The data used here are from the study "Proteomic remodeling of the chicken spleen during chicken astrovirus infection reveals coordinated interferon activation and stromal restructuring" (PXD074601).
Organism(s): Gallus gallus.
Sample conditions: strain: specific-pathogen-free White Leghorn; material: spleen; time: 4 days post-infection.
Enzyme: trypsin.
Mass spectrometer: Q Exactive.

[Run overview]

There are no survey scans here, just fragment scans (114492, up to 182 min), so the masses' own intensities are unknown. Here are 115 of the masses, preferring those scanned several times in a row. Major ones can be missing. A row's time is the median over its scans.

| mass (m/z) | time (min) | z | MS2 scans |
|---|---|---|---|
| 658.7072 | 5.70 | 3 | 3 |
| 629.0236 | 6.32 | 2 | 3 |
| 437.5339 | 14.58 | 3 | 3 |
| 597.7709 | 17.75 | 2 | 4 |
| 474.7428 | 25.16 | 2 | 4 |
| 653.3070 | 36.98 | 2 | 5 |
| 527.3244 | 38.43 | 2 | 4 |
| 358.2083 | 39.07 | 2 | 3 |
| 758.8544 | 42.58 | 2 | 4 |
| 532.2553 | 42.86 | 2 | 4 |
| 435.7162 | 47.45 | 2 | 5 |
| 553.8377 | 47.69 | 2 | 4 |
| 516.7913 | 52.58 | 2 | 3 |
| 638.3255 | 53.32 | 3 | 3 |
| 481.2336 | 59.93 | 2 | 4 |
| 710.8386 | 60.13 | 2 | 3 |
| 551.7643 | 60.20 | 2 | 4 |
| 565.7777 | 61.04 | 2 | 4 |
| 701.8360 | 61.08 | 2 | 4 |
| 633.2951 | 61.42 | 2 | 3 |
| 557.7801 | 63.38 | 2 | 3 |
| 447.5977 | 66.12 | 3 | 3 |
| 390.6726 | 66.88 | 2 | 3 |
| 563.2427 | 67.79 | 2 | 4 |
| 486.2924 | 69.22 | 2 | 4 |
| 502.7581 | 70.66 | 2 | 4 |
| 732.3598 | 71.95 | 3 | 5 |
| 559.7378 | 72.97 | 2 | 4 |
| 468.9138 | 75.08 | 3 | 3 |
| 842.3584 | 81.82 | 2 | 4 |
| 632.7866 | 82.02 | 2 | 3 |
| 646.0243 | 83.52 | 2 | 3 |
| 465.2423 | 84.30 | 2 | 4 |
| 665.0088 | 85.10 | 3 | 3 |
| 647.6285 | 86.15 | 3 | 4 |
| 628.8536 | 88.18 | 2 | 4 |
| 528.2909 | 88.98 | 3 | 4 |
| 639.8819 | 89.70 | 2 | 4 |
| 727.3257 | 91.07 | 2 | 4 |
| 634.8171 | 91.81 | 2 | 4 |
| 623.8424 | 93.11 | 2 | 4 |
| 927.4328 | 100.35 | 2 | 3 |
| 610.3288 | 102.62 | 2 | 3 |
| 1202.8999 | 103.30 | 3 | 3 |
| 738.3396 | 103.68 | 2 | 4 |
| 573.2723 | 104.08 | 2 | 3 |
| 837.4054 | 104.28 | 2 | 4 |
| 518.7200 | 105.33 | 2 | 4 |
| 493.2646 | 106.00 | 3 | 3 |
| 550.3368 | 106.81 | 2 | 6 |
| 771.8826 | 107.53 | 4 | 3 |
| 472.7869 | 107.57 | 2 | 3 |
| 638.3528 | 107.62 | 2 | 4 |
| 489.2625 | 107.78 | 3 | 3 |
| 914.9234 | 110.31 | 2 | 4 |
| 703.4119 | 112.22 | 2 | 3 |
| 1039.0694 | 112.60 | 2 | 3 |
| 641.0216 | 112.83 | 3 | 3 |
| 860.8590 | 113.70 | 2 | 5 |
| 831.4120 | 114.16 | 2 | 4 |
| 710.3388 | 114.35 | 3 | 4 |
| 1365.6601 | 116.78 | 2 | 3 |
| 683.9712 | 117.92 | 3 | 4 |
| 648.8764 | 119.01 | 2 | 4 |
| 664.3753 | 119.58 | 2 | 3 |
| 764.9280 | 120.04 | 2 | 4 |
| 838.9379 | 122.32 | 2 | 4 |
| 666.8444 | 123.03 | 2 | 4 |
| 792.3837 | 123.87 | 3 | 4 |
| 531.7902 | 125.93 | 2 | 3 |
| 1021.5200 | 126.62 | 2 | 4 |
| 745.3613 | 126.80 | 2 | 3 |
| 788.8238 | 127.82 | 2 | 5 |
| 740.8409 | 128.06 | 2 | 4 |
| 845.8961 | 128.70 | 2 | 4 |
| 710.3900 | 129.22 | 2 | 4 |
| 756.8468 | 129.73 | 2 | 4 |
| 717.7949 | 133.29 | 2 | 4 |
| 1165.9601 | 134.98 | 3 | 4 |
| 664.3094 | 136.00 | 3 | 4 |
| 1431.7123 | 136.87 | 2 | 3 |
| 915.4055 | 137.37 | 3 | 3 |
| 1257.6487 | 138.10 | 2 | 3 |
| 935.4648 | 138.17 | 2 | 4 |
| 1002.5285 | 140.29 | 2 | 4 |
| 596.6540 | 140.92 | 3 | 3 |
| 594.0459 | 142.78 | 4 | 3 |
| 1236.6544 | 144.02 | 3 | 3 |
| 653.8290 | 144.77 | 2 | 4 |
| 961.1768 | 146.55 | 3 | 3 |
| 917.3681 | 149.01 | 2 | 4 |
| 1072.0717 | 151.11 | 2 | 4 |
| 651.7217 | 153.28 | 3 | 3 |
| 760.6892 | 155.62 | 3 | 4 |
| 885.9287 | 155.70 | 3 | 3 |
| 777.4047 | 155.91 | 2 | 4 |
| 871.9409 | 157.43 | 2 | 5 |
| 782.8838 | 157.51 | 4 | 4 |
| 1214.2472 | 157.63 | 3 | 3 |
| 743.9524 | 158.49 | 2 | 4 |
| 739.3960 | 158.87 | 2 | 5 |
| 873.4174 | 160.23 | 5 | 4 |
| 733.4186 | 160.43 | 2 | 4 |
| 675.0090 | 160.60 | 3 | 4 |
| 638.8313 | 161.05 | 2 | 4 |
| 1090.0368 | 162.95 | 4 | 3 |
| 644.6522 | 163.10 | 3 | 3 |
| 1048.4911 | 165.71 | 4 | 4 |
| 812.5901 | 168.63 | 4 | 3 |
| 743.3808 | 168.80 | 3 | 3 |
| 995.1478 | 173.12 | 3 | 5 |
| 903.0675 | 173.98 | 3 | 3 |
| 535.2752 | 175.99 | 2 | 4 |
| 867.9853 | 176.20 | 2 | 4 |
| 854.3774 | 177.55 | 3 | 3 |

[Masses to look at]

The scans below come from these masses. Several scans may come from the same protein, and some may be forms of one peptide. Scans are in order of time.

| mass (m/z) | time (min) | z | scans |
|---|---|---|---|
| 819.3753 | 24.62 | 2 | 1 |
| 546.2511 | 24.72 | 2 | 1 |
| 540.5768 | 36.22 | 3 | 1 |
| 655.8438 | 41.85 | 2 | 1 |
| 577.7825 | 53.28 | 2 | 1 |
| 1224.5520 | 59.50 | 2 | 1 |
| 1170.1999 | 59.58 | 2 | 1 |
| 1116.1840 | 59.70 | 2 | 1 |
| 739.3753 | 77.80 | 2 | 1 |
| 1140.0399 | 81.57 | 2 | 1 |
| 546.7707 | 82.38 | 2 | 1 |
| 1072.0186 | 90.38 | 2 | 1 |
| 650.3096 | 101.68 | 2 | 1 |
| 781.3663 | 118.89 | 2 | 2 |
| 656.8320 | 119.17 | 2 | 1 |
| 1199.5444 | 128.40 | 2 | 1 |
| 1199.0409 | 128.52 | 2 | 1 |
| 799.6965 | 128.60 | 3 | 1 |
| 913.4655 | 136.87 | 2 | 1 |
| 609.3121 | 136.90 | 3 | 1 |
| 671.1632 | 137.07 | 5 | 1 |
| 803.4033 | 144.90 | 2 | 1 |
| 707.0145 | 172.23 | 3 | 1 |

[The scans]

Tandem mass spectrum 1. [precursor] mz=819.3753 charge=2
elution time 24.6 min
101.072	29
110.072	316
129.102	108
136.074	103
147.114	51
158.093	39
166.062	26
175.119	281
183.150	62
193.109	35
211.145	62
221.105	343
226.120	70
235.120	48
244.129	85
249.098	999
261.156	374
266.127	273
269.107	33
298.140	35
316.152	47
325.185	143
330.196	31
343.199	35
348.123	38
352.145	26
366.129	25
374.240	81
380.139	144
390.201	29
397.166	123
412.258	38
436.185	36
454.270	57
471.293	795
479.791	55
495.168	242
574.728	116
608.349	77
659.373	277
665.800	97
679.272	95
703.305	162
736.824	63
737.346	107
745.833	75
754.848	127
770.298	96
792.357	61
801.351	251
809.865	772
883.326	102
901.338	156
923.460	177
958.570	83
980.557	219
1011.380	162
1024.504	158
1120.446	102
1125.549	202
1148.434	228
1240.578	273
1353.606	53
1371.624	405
Labelled peaks:
m/z 147.114: y1
m/z 261.156: y2
m/z 374.240: y3
m/z 471.293: y4
m/z 608.349: y5
m/z 923.460: y8
m/z 1024.504: y9
m/z 1125.549: y10
m/z 1240.578: y11
m/z 1371.624: y12
m/z 754.848: y13^2
m/z 266.127: b2
m/z 397.166: b3
m/z 745.833: b13^2
m/z 129.102: y1-H2O
m/z 244.129: y2-NH3
m/z 454.270: y4-NH3
m/z 1353.606: y12-H2O
m/z 249.098: b2-NH3
m/z 380.139: b3-NH3
m/z 495.168: b4-NH3
m/z 883.326: b8-NH3
m/z 1011.380: b9-H2O
m/z 1148.434: b10-H2O
m/z 574.728: b10-H2O^2
m/z 736.824: b13-H2O^2
m/z 101.072: a1
m/z 809.865: precursor-H2O^2
m/z 183.150: int PL-CO
m/z 211.145: int PL
m/z 235.120: int HP
m/z 269.107: int HM
m/z 325.185: int PLN
m/z 348.123: int MDT
m/z 110.072: Imm-H
Proposed sequence: QHMDTTGEEHPLNK at M+1 - very strong, 99%
Protein: Aminopeptidase B (RNPEP, A0A8V1A0A4)

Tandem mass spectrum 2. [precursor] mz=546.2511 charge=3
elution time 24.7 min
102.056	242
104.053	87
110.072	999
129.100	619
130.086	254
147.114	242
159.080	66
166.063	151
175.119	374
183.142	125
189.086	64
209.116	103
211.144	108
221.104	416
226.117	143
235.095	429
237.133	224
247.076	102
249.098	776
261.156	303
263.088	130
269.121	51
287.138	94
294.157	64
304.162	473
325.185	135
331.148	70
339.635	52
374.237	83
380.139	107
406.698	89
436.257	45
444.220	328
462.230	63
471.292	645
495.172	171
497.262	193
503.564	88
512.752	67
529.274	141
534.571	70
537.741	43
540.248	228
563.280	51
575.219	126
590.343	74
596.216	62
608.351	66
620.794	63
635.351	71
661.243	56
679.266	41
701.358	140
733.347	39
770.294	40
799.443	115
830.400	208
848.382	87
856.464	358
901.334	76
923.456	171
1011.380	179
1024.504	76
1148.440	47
Labelled peaks:
m/z 147.114: y1
m/z 261.156: y2
m/z 374.237: y3
m/z 471.292: y4
m/z 608.351: y5
m/z 923.456: y8
m/z 462.230: y8^2
m/z 1024.504: y9
m/z 512.752: y9^2
m/z 563.280: y10^2
m/z 620.794: y11^2
m/z 503.564: y13^3
m/z 129.100: y1-H2O
m/z 130.086: y1-NH3
m/z 249.098: b2-NH3
m/z 380.139: b3-NH3
m/z 596.216: b5-NH3
m/z 1011.380: b9-H2O
m/z 1148.440: b10-H2O
m/z 575.219: b10-NH3^2
m/z 540.248: precursor-H2O^3
m/z 211.144: int PL
m/z 247.076: int MD
m/z 325.185: int PLN
m/z 102.056: Imm-E
m/z 104.053: Imm-M
m/z 110.072: Imm-H
Proposed sequence: QHMDTTGEEHPLNK - very strong, 99%
Protein: Aminopeptidase B (RNPEP, A0A8V1A0A4)

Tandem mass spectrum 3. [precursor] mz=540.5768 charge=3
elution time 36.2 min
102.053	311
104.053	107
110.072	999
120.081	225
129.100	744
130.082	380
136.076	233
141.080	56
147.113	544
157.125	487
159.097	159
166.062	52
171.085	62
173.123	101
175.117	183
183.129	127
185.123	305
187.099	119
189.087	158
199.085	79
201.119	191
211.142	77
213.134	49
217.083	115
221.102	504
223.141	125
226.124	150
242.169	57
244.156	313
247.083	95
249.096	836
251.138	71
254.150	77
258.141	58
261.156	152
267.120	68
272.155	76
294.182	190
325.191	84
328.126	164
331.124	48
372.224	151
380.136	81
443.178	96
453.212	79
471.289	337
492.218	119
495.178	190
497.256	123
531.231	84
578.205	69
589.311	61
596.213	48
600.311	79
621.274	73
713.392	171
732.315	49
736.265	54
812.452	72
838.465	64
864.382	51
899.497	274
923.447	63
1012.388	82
Relative to scan 2, the neutral mass is about 17.02 Da lighter. Shared peaks include that scan's y1, y2, y4 and y8.
Labelled peaks:
m/z 147.113: y1
m/z 261.156: y2
m/z 471.289: y4
m/z 923.447: y8
m/z 249.096: b2
m/z 380.136: b3
m/z 596.213: b5
m/z 1012.388: b9
m/z 129.100: y1-H2O
m/z 578.205: b5-H2O
m/z 736.265: b7-H2O
m/z 221.102: a2
m/z 102.053: Imm-E
m/z 104.053: Imm-M
m/z 110.072: Imm-H
Proposed sequence: [Gln->pyro-Glu]-QHMDTTGEEHPLNK - very strong, 99%
Protein: Aminopeptidase B (RNPEP, A0A8V1A0A4)

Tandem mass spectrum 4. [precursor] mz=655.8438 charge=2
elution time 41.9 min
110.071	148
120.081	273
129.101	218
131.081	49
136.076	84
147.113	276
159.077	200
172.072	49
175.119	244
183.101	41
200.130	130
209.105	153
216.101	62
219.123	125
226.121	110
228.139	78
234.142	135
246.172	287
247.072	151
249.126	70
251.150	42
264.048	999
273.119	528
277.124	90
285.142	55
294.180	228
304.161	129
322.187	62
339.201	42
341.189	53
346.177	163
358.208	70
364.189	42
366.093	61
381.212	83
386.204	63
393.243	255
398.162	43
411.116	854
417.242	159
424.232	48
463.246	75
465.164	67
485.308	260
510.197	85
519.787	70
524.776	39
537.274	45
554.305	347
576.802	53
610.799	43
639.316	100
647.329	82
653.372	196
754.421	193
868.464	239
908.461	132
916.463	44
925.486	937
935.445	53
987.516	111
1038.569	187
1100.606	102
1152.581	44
Labelled peaks:
m/z 175.119: y1
m/z 304.161: y2
m/z 417.242: y3
m/z 554.305: y4
m/z 653.372: y5
m/z 754.421: y6
m/z 868.464: y7
m/z 925.486: y8
m/z 463.246: y8^2
m/z 1038.569: y9
m/z 519.787: y9^2
m/z 159.077: b2
m/z 273.119: b3
m/z 386.204: b4
m/z 537.274: y4-NH3
m/z 908.461: y8-NH3
m/z 131.081: a2
m/z 358.208: a4
m/z 647.329: precursor-NH3^2
m/z 110.071: Imm-H
Proposed sequence: TGNLGNTVHIER - very strong, 99%
Protein: Ribosomal protein L22 like 1 (RPL22L1, A0A8V0YP95)

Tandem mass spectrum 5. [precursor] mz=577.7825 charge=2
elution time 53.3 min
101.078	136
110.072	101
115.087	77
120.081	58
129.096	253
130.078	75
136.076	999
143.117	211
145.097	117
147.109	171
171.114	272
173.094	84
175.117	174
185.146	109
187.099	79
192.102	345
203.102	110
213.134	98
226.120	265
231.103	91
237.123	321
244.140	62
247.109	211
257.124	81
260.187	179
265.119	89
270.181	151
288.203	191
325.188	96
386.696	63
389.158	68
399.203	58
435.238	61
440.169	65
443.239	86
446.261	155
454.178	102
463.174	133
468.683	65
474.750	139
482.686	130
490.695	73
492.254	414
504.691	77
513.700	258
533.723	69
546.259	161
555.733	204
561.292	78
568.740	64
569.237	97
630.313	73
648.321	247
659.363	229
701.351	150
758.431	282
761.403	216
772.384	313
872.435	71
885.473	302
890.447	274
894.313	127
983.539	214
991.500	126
Labelled peaks:
m/z 446.261: y4
m/z 561.292: y5
m/z 648.321: y6
m/z 761.403: y7
m/z 890.447: y8
m/z 991.500: y9
m/z 265.119: b2
m/z 630.313: y6-H2O
m/z 872.435: y8-H2O
m/z 247.109: b2-H2O
m/z 237.123: a2
m/z 136.076: Imm-Y
Proposed sequence: YTELSDGELK - very strong, 99%
Protein: Protein disulfide-isomerase TMX3 (TMX3, A0A8V0X9Y3)
Probable co-eluting peptide: AVVLAANHFGR (2+, m/z 577.82): b2 171.114, b3 270.181, y6 701.351, y7 772.384, y8 885.473

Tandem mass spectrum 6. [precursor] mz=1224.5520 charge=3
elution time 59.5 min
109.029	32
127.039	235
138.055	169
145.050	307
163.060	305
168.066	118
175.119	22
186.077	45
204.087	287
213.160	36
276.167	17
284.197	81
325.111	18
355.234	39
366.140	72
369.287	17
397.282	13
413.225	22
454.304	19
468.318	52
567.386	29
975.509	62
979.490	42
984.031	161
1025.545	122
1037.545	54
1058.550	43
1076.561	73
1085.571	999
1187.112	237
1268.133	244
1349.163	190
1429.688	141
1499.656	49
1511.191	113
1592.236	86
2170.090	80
Labelled peaks:
m/z 175.119: y1
m/z 276.167: y2
m/z 413.225: y3
m/z 213.160: b2
m/z 284.197: b3
m/z 397.282: b4
m/z 468.318: b5
m/z 567.386: b6
m/z 369.287: a4
m/z 138.055: oxonium HexNAc fragment
m/z 168.066: oxonium HexNAc-2H2O
m/z 186.077: oxonium HexNAc-H2O
m/z 204.087: oxonium HexNAc
m/z 366.140: oxonium HexHexNAc
m/z 984.031: Y0^2
m/z 1085.571: Y1^2
m/z 1187.112: Y2^2
m/z 1268.133: Y3^2
m/z 1349.163: Y4^2
m/z 355.234: int VAIA
Proposed sequence: LVAIAVIDDKN[Glycan:HexNAc2Hex8]SSVEHTR at M+2 - strong, 90%
Protein: Protein disulfide-isomerase TMX3 (TMX3, A0A8V0X9Y3)

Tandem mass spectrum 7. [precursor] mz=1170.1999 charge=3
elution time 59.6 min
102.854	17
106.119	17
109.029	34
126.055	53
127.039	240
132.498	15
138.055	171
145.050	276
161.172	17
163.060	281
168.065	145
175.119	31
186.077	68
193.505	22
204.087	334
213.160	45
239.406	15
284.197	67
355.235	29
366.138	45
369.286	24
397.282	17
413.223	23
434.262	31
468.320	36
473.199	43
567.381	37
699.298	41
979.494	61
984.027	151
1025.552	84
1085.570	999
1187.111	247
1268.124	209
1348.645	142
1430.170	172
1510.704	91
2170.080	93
Labelled peaks:
m/z 175.119: y1
m/z 413.223: y3
m/z 213.160: b2
m/z 284.197: b3
m/z 397.282: b4
m/z 468.320: b5
m/z 567.381: b6
m/z 369.286: a4
m/z 138.055: oxonium HexNAc fragment
m/z 168.065: oxonium HexNAc-2H2O
m/z 186.077: oxonium HexNAc-H2O
m/z 204.087: oxonium HexNAc
m/z 366.138: oxonium HexHexNAc
m/z 984.027: Y0^2
m/z 1085.570: Y1^2
m/z 1187.111: Y2^2
m/z 1268.124: Y3^2
m/z 1430.170: Y5^2
m/z 355.235: int VAIA
m/z 473.199: int DDKN
Proposed sequence: LVAIAVIDDKN[Glycan:HexNAc2Hex7]SSVEHTR at M+1 - strong, 90%
Protein: Protein disulfide-isomerase TMX3 (TMX3, A0A8V0X9Y3)

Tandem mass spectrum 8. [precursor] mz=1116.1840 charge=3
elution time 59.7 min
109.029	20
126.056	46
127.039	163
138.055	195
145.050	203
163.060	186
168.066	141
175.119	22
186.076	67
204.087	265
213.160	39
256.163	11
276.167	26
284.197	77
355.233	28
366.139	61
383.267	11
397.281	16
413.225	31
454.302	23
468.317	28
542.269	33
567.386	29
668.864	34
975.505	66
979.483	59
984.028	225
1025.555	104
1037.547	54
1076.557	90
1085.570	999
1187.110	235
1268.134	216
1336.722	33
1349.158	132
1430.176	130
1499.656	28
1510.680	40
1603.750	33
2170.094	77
Labelled peaks:
m/z 175.119: y1
m/z 276.167: y2
m/z 413.225: y3
m/z 542.269: y4
m/z 213.160: b2
m/z 284.197: b3
m/z 397.281: b4
m/z 468.317: b5
m/z 567.386: b6
m/z 138.055: oxonium HexNAc fragment
m/z 168.066: oxonium HexNAc-2H2O
m/z 186.076: oxonium HexNAc-H2O
m/z 204.087: oxonium HexNAc
m/z 366.139: oxonium HexHexNAc
m/z 984.028: Y0^2
m/z 1085.570: Y1^2
m/z 1187.110: Y2^2
m/z 1268.134: Y3^2
m/z 1349.158: Y4^2
m/z 355.233: int VAIA
Proposed sequence: LVAIAVIDDKN[Glycan:HexNAc2Hex6]SSVEHTR at M+1 - strong, 90%
Protein: Protein disulfide-isomerase TMX3 (TMX3, A0A8V0X9Y3)

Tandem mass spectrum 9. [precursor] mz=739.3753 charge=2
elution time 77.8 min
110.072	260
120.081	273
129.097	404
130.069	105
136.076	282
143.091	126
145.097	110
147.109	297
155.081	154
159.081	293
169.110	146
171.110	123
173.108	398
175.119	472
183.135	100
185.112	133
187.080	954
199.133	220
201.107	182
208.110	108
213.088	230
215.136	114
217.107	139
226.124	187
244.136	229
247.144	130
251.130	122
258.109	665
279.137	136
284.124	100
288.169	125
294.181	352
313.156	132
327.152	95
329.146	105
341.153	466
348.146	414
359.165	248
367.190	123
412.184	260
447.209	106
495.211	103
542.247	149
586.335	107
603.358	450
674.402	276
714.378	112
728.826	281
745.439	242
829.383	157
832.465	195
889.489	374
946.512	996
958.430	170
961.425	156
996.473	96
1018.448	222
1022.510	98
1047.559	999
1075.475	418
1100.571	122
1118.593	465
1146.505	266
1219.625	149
Labelled peaks:
m/z 175.119: y1
m/z 603.358: y5
m/z 674.402: y6
m/z 745.439: y7
m/z 832.465: y8
m/z 889.489: y9
m/z 946.512: y10
m/z 1047.559: y11
m/z 1118.593: y12
m/z 1219.625: y13
m/z 258.109: b3
m/z 586.335: y5-NH3
m/z 1100.571: y12-H2O
m/z 412.184: b5-H2O
m/z 120.081: Imm-F
Proposed sequence: DAATATGGSAAPFALR at M+1 - very strong, 99%
Protein: Aminopeptidase B (RNPEP, A0A8V1A0A4)

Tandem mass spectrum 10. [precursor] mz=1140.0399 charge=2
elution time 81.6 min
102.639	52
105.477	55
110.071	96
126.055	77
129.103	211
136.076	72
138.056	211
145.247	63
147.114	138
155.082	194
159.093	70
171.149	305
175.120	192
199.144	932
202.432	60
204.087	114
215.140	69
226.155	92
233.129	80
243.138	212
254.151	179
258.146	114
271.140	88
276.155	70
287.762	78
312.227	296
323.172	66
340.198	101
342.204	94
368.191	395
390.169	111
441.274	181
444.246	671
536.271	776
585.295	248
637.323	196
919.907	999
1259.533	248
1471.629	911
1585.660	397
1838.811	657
Labelled peaks:
m/z 147.114: y1
m/z 276.155: y2
m/z 536.271: y4
m/z 637.323: y5
m/z 1259.533: y10
m/z 1471.629: y12
m/z 1585.660: y13
m/z 1838.811: y16
m/z 919.907: y16^2
m/z 199.144: b2
m/z 312.227: b3
m/z 441.274: b4
m/z 129.103: y1-H2O
m/z 258.146: y2-H2O
m/z 171.149: a2
m/z 155.082: int PG
m/z 254.151: int PGV
m/z 271.140: int GVN
m/z 342.204: int VIE
m/z 368.191: int PGVN
m/z 390.169: int PYE
m/z 136.076: Imm-Y
Proposed sequence: VVIEPGVNPDDTYNETPYEK - very strong, 99%
Protein: Aminopeptidase B (RNPEP, A0A8V1A0A4)

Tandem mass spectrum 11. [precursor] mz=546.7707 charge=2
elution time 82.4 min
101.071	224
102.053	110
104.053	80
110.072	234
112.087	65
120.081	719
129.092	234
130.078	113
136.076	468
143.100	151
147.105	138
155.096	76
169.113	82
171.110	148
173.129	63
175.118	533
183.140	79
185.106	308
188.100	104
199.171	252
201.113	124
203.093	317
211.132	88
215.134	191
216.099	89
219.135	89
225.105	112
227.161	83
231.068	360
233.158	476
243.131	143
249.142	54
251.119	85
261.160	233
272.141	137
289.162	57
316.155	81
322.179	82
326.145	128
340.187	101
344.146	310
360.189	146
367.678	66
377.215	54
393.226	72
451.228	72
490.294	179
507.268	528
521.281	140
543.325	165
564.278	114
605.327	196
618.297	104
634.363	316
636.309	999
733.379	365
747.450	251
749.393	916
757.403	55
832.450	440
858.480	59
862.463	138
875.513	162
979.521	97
Labelled peaks:
m/z 175.118: y1
m/z 289.162: y2
m/z 507.268: y4
m/z 636.309: y5
m/z 749.393: y6
m/z 344.146: b3
m/z 618.297: y5-H2O
m/z 316.155: a3
m/z 112.087: Imm-R-NH3
m/z 120.081: Imm-F
Proposed sequence: DDIIEFANR - very strong, 99%
Protein: Protein disulfide-isomerase TMX3 (TMX3, A0A8V0X9Y3)
Probable co-eluting peptide: NTQILQAFR (2+, m/z 545.80): b2 216.099, y3 393.226, y4 521.281, y5 634.363, y6 747.450, y7 875.513

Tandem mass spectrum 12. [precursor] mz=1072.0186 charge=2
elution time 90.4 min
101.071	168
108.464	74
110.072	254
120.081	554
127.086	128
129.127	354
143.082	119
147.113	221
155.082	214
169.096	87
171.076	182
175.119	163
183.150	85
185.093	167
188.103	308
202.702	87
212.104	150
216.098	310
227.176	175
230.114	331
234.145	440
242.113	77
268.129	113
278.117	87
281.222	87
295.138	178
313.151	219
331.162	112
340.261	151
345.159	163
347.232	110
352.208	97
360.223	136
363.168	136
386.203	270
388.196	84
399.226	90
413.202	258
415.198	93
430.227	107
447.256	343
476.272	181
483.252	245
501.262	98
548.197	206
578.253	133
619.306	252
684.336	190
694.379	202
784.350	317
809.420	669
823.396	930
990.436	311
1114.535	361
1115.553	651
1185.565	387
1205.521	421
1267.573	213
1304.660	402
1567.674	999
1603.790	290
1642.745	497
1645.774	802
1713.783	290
Labelled peaks:
m/z 147.113: y1
m/z 234.145: y2
m/z 347.232: y3
m/z 476.272: y4
m/z 694.379: y6
m/z 1114.535: y9
m/z 1185.565: y10
m/z 1642.745: y14
m/z 1713.783: y15
m/z 230.114: b2
m/z 331.162: b3
m/z 430.227: b4
m/z 501.262: b5
m/z 212.104: b2-H2O
m/z 313.151: b3-H2O
m/z 413.202: b4-NH3
m/z 483.252: b5-H2O
m/z 684.336: b7-H2O
m/z 101.071: a1
m/z 363.168: int QAY
m/z 386.203: int TVAN
m/z 120.081: Imm-F
Proposed sequence: QTTVANSQQAYQEAFEISK - very strong, 99%
Protein: 14-3-3 protein beta/alpha (YWHAB, Q5ZLQ6)

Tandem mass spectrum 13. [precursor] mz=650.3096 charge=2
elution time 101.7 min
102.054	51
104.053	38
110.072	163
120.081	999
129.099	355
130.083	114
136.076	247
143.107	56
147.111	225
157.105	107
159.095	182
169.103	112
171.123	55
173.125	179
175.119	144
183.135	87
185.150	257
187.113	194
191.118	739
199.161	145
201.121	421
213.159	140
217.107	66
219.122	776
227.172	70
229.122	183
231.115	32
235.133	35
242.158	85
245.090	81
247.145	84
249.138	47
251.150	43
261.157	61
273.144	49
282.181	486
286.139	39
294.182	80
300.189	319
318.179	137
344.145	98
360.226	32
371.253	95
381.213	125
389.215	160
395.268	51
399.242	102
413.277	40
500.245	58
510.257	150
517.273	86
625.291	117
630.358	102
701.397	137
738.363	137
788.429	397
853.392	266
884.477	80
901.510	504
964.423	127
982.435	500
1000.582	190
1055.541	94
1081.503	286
Labelled peaks:
m/z 147.111: y1
m/z 294.182: y2
m/z 381.213: y3
m/z 510.257: y4
m/z 625.291: y5
m/z 738.363: y6
m/z 853.392: y7
m/z 982.435: y8
m/z 1081.503: y9
m/z 318.179: b3
m/z 964.423: y8-H2O
m/z 191.118: a2
m/z 344.145: int VED
m/z 102.054: Imm-E
m/z 120.081: Imm-F
Proposed sequence: AFVEDLDESFK - very strong, 99%
Protein: Protein disulfide-isomerase TMX3 (TMX3, A0A8V0X9Y3)

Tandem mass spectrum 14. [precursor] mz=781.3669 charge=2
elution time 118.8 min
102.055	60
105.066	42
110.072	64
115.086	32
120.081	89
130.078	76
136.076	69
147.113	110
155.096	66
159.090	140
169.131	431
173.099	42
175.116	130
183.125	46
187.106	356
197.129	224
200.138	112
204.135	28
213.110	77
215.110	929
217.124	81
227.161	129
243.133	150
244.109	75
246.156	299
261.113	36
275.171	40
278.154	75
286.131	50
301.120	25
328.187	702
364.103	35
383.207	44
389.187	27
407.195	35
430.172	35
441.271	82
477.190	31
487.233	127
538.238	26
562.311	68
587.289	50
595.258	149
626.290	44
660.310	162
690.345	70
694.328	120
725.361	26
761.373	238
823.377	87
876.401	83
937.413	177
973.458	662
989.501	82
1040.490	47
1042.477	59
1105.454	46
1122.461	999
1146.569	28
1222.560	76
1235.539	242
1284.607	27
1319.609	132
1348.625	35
Labelled peaks:
m/z 147.113: y1
m/z 278.154: y2
m/z 407.195: y3
m/z 538.238: y4
m/z 595.258: y5
m/z 694.328: y6
m/z 823.377: y7
m/z 937.413: y8
m/z 1222.560: y10
m/z 1319.609: y11
m/z 660.310: y11^2
m/z 243.133: b2
m/z 1284.607: b11
m/z 389.187: y3-H2O
m/z 102.055: Imm-E
m/z 159.090: Imm-W
Proposed sequence: LEPVWNEVGMEMK - strong, 90%
Protein: Protein disulfide-isomerase TMX3 (TMX3, A0A8V0X9Y3)

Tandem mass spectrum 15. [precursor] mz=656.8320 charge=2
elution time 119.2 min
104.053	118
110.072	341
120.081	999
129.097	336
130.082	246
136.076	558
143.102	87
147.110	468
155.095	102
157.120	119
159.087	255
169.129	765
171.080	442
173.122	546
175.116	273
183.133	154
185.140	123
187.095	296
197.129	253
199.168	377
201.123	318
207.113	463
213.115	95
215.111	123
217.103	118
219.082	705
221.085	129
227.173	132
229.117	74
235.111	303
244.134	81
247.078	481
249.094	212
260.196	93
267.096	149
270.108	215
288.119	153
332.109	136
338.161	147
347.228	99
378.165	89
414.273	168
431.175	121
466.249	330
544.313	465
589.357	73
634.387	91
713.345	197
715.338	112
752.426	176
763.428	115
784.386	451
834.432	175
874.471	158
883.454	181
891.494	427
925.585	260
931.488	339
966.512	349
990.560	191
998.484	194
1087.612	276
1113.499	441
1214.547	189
Labelled peaks:
m/z 414.273: y4
m/z 834.432: y8
m/z 931.488: y9
m/z 466.249: y9^2
m/z 235.111: b2
m/z 207.113: a2
m/z 120.081: Imm-F
Proposed sequence: SFFPGFDTPAVK - moderate, 70%; alternatively another sequence or form - very weak, 30%
Protein: Aminopeptidase B (RNPEP, A0A8V1A0A4), if the peptide is right

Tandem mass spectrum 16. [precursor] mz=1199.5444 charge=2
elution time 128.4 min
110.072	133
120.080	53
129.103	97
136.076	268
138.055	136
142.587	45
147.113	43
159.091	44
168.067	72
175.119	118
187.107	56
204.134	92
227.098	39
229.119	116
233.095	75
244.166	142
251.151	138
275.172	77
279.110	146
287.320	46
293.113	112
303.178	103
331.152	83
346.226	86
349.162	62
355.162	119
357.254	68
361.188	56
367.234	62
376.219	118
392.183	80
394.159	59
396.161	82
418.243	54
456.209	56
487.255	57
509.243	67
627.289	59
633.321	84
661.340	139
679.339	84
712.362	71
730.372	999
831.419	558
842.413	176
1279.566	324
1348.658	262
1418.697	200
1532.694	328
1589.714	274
Labelled peaks:
m/z 147.113: y1
m/z 204.134: y2
m/z 275.172: y3
m/z 376.219: y4
m/z 633.321: y6
m/z 730.372: y7
m/z 831.419: y8
m/z 1279.566: y11
m/z 229.119: b2
m/z 392.183: b3
m/z 129.103: y1-H2O
m/z 187.107: y2-NH3
m/z 487.255: y5-NH3
m/z 712.362: y7-H2O
m/z 293.113: int YE
m/z 355.162: int PEQ
m/z 394.159: int YET
m/z 456.209: int TPEQ
m/z 136.076: Imm-Y
m/z 159.091: Imm-W
Proposed sequence: IDYETGEGPGVC[Methylthio]WLTPEQTAGK at M+1 - very strong, 99%
Protein: Aminopeptidase B (RNPEP, A0A8V1A0A4)

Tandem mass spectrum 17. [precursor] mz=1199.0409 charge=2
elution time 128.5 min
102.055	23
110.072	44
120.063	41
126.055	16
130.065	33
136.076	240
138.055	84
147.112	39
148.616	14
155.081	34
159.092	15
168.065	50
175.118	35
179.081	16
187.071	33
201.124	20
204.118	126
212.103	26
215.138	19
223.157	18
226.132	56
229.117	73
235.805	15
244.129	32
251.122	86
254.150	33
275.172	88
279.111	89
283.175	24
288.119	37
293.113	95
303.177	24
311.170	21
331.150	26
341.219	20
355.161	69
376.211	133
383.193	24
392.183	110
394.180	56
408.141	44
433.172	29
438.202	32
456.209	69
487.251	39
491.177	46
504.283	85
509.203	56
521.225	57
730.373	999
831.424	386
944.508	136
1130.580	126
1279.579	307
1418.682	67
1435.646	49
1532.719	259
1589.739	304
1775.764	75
Labelled peaks:
m/z 147.112: y1
m/z 275.172: y3
m/z 504.283: y5
m/z 730.373: y7
m/z 831.424: y8
m/z 944.508: y9
m/z 1130.580: y10
m/z 1279.579: y11
m/z 1435.646: y13
m/z 1532.719: y14
m/z 1589.739: y15
m/z 229.117: b2
m/z 392.183: b3
m/z 521.225: b4
m/z 487.251: y5-NH3
m/z 201.124: a2
m/z 155.081: int GP
m/z 187.071: int GE
m/z 212.103: int GPG
m/z 215.138: int LT
m/z 254.150: int PGV
m/z 288.119: int ETG
m/z 293.113: int YE
m/z 311.170: int GPGV
m/z 355.161: int PEQ
m/z 408.141: int DYE
m/z 456.209: int TPEQ
m/z 102.055: Imm-E
m/z 136.076: Imm-Y
m/z 159.092: Imm-W
Proposed sequence: IDYETGEGPGVC[Methylthio]WLTPEQTAGK - very strong, 99%
Protein: Aminopeptidase B (RNPEP, A0A8V1A0A4)

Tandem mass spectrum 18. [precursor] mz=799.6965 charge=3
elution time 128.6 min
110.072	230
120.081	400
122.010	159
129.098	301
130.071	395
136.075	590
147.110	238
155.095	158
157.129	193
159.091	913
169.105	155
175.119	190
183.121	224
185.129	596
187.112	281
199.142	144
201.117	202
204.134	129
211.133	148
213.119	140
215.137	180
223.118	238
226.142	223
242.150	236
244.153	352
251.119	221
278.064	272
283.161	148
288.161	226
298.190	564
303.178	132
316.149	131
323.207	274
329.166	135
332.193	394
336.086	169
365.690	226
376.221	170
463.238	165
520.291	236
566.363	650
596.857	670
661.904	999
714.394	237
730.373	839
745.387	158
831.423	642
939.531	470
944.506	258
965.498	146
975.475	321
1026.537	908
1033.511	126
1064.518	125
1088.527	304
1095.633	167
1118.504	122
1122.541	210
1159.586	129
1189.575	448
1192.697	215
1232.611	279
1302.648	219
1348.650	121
The same neutral mass as scan 17, in a different charge state and at about the same time. Recurring here: scan 17's y1, y7, y8 and y9.
Labelled peaks:
m/z 147.110: y1
m/z 204.134: y2
m/z 376.221: y4
m/z 730.373: y7
m/z 365.690: y7^2
m/z 831.423: y8
m/z 944.506: y9
m/z 1118.504: b11
m/z 136.075: Imm-Y
m/z 159.091: Imm-W
Proposed sequence: IDYETGEGPGVC[Methylthio]WLTPEQTAGK - strong, 90%
Protein: Aminopeptidase B (RNPEP, A0A8V1A0A4)

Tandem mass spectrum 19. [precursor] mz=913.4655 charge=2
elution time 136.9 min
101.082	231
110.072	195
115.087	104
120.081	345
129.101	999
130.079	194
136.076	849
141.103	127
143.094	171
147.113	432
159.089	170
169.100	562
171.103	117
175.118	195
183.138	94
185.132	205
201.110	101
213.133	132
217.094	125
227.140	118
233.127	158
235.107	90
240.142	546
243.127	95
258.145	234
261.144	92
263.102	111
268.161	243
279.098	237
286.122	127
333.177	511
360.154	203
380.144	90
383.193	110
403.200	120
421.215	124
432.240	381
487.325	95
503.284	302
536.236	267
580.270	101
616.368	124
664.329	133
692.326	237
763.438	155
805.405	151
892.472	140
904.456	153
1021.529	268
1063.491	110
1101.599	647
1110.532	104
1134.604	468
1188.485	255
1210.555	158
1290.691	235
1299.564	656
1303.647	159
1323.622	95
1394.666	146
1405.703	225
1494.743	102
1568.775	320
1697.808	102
Labelled peaks:
m/z 147.113: y1
m/z 333.177: y3
m/z 432.240: y4
m/z 503.284: y5
m/z 616.368: y6
m/z 763.438: y7
m/z 892.472: y8
m/z 1021.529: y9
m/z 1134.604: y10
m/z 1290.691: y12
m/z 1405.703: y13
m/z 1568.775: y14
m/z 1697.808: y15
m/z 258.145: b2
m/z 421.215: b3
m/z 536.236: b4
m/z 692.326: b6
m/z 805.405: b7
m/z 1063.491: b9
m/z 1210.555: b10
m/z 1323.622: b11
m/z 1394.666: b12
m/z 129.101: y1-H2O
m/z 403.200: b3-H2O
m/z 664.329: a6
m/z 904.456: precursor-H2O^2
m/z 279.098: int YD
m/z 120.081: Imm-F
m/z 136.076: Imm-Y
Proposed sequence: KEYDGVIEEFLAVGEK - very strong, 99%
Protein: Aminopeptidase B (RNPEP, A0A8V1A0A4)

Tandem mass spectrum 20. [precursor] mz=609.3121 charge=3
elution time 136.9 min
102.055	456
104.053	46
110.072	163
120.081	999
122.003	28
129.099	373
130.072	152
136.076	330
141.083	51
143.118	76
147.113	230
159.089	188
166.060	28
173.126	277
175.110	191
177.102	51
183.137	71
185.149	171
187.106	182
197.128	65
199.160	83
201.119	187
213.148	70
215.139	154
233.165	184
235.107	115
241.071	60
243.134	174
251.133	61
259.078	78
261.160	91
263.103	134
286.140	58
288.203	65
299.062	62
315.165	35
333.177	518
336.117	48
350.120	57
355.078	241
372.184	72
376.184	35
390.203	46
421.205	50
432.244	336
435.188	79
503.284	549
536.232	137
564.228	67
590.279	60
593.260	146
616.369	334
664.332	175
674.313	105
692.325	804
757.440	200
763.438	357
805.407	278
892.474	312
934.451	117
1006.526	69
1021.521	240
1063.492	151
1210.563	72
The same neutral mass as scan 19, at another charge and at about the same time. Shared peaks include that scan's y1, y3, y4, y5, y6, y7, y8 and y9.
Labelled peaks:
m/z 147.113: y1
m/z 333.177: y3
m/z 432.244: y4
m/z 503.284: y5
m/z 616.369: y6
m/z 763.438: y7
m/z 892.474: y8
m/z 1021.521: y9
m/z 421.205: b3
m/z 536.232: b4
m/z 593.260: b5
m/z 692.325: b6
m/z 805.407: b7
m/z 934.451: b8
m/z 1063.492: b9
m/z 1210.563: b10
m/z 315.165: y3-H2O
m/z 674.313: b6-H2O
m/z 664.332: a6
m/z 215.139: int IE-CO
m/z 233.165: int FL-CO
m/z 243.134: int IE
m/z 261.160: int FL
m/z 286.140: int VGE
m/z 336.117: int YDG
m/z 390.203: int EFL
m/z 435.188: int YDGV
m/z 102.055: Imm-E
m/z 120.081: Imm-F
m/z 136.076: Imm-Y
Proposed sequence: KEYDGVIEEFLAVGEK - very strong, 99%
Protein: Aminopeptidase B (RNPEP, A0A8V1A0A4)

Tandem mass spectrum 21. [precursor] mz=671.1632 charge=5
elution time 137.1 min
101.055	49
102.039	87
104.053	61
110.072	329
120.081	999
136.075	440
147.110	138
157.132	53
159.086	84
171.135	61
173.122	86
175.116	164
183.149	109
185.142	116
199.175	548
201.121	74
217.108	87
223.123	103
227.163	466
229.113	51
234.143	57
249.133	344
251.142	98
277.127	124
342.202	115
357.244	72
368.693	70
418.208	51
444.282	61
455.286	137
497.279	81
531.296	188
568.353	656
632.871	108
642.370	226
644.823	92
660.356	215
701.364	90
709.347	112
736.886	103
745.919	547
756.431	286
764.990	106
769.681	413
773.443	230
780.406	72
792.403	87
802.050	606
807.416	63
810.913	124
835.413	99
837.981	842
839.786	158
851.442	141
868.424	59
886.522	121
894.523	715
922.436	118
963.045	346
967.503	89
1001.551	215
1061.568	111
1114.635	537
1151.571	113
Labelled peaks:
m/z 175.116: y1
m/z 568.353: y10^2
m/z 632.871: y11^2
m/z 745.919: y13^2
m/z 837.981: y15^2
m/z 894.523: y16^2
m/z 963.045: y17^2
m/z 642.370: y17^3
m/z 756.431: y21^3
m/z 839.786: y23^3
m/z 835.413: b7
m/z 418.208: b7^2
m/z 922.436: b8
m/z 807.416: a7
m/z 455.286: int ELLV
m/z 110.072: Imm-H
m/z 120.081: Imm-F
m/z 136.075: Imm-Y
Proposed sequence: FESRPFASYGTALHLALPEEPRPGELLVVR - strong, 90%
Protein: Aminopeptidase B (RNPEP, A0A8V1A0A4)

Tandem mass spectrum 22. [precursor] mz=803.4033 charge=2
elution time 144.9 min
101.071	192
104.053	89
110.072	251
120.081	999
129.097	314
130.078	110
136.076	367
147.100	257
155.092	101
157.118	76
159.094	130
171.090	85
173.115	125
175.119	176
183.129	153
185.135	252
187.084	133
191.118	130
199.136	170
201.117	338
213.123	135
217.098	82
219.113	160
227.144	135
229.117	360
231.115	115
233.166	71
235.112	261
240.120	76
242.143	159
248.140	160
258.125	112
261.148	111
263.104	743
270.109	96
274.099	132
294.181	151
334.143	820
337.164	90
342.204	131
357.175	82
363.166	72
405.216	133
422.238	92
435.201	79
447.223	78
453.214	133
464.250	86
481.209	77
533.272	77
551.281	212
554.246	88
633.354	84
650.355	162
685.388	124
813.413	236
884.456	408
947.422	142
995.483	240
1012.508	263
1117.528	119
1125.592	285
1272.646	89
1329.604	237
Labelled peaks:
m/z 294.181: y2
m/z 422.238: y3
m/z 551.281: y4
m/z 650.355: y5
m/z 813.413: y6
m/z 884.456: y7
m/z 1012.508: y8
m/z 1125.592: y9
m/z 1272.646: y10
m/z 263.104: b2
m/z 334.143: b3
m/z 481.209: b4
m/z 405.216: y3-NH3
m/z 533.272: y4-H2O
m/z 995.483: y8-NH3
m/z 235.112: a2
m/z 453.214: a4
m/z 191.118: int AF-CO
m/z 219.113: int AF
m/z 229.117: int VE
m/z 357.175: int VEQ
m/z 363.166: int QAY
m/z 447.223: int DAFL
m/z 101.071: Imm-Q
m/z 120.081: Imm-F
m/z 136.076: Imm-Y
Proposed sequence: FDAFLQAYVEQFK - very strong, 99%
Protein: Aminopeptidase B (RNPEP, A0A8V1A0A4)

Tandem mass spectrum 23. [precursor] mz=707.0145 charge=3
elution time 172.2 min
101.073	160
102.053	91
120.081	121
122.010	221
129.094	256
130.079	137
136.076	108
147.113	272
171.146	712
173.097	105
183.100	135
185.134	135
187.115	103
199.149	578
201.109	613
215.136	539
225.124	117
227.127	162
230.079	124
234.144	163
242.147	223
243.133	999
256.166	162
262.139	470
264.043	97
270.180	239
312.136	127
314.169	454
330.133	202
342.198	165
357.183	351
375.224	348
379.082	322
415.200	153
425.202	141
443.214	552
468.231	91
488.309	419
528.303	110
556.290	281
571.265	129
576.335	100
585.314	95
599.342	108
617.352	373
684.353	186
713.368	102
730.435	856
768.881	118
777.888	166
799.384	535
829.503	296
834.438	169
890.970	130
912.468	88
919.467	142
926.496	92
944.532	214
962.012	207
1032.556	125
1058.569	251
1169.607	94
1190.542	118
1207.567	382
Labelled peaks:
m/z 147.113: y1
m/z 262.139: y2
m/z 375.224: y3
m/z 488.309: y4
m/z 617.352: y5
m/z 730.435: y6
m/z 829.503: y7
m/z 944.532: y8
m/z 1058.569: y9
m/z 1207.567: y10
m/z 243.133: b2
m/z 314.169: b3
m/z 443.214: b4
m/z 684.353: b6
m/z 799.384: b7
m/z 912.468: b8
m/z 599.342: y5-H2O
m/z 1190.542: y10-NH3
m/z 225.124: b2-H2O
m/z 425.202: b4-H2O
m/z 215.136: a2
m/z 230.079: int ND
Proposed sequence: IEAELQDIC[Methylthio]NDVLELLDK - very strong, 99%
Protein: 14-3-3 protein beta/alpha (YWHAB, Q5ZLQ6)
Probable co-eluting peptide: VVAALIEAANHIDDIAGTLSK (3+, m/z 707.72): y2 234.144, b3 270.180, y6 576.335, y9 919.467, y10 1032.556

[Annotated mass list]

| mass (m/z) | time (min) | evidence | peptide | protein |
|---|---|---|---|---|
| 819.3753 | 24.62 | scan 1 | QHMDTTGEEHPLNK at M+1 | RNPEP |
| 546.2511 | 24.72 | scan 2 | QHMDTTGEEHPLNK | RNPEP |
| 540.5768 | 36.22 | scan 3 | [Gln->pyro-Glu]-QHMDTTGEEHPLNK | RNPEP |
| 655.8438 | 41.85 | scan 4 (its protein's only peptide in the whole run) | TGNLGNTVHIER | RPL22L1 (rests on one peptide) |
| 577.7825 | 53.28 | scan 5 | YTELSDGELK | TMX3 |
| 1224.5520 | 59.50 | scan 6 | LVAIAVIDDKN[Glycan:HexNAc2Hex8]SSVEHTR at M+2 | TMX3 |
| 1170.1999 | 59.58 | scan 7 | LVAIAVIDDKN[Glycan:HexNAc2Hex7]SSVEHTR at M+1 | TMX3 |
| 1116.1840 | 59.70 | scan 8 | LVAIAVIDDKN[Glycan:HexNAc2Hex6]SSVEHTR at M+1 | TMX3 |
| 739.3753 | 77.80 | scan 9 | DAATATGGSAAPFALR at M+1 | RNPEP |
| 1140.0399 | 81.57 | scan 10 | VVIEPGVNPDDTYNETPYEK | RNPEP |
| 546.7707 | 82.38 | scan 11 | DDIIEFANR | TMX3 |
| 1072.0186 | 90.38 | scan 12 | QTTVANSQQAYQEAFEISK | YWHAB |
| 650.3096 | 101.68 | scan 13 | AFVEDLDESFK | TMX3 |
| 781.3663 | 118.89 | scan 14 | LEPVWNEVGMEMK | TMX3 |
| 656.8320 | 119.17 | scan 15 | SFFPGFDTPAVK (uncertain) | RNPEP, if the peptide is right |
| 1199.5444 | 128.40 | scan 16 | IDYETGEGPGVC[Methylthio]WLTPEQTAGK at M+1 | RNPEP |
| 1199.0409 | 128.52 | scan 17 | IDYETGEGPGVC[Methylthio]WLTPEQTAGK | RNPEP |
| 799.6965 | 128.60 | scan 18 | IDYETGEGPGVC[Methylthio]WLTPEQTAGK | RNPEP |
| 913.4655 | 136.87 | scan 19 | KEYDGVIEEFLAVGEK | RNPEP |
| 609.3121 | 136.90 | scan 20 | KEYDGVIEEFLAVGEK | RNPEP |
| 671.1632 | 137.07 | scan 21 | FESRPFASYGTALHLALPEEPRPGELLVVR | RNPEP |
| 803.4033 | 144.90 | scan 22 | FDAFLQAYVEQFK | RNPEP |
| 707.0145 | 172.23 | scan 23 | IEAELQDIC[Methylthio]NDVLELLDK | YWHAB |

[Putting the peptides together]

- Scans 1, 2, 3, 9, 10, 16, 17, 18, 19, 20, 21 and 22: 7 peptides of Aminopeptidase B (RNPEP, A0A8V1A0A4). These scans cover residues 9-24, 95-146, 246-261, 366-379, 382-401 and 419-431 of its 636 residues. Scan 15 may belong here too.
- Scans 5, 6, 7, 8, 11, 13 and 14: 5 peptides of Protein disulfide-isomerase TMX3 (TMX3, A0A8V0X9Y3). These scans cover residues 49-59, 82-94, 143-151, 271-288 and 459-468 of its 478 residues.
- Scans 12 and 23: 2 peptides of 14-3-3 protein beta/alpha (YWHAB, Q5ZLQ6). These scans cover residues 86-103 and 139-157 of its 244 residues.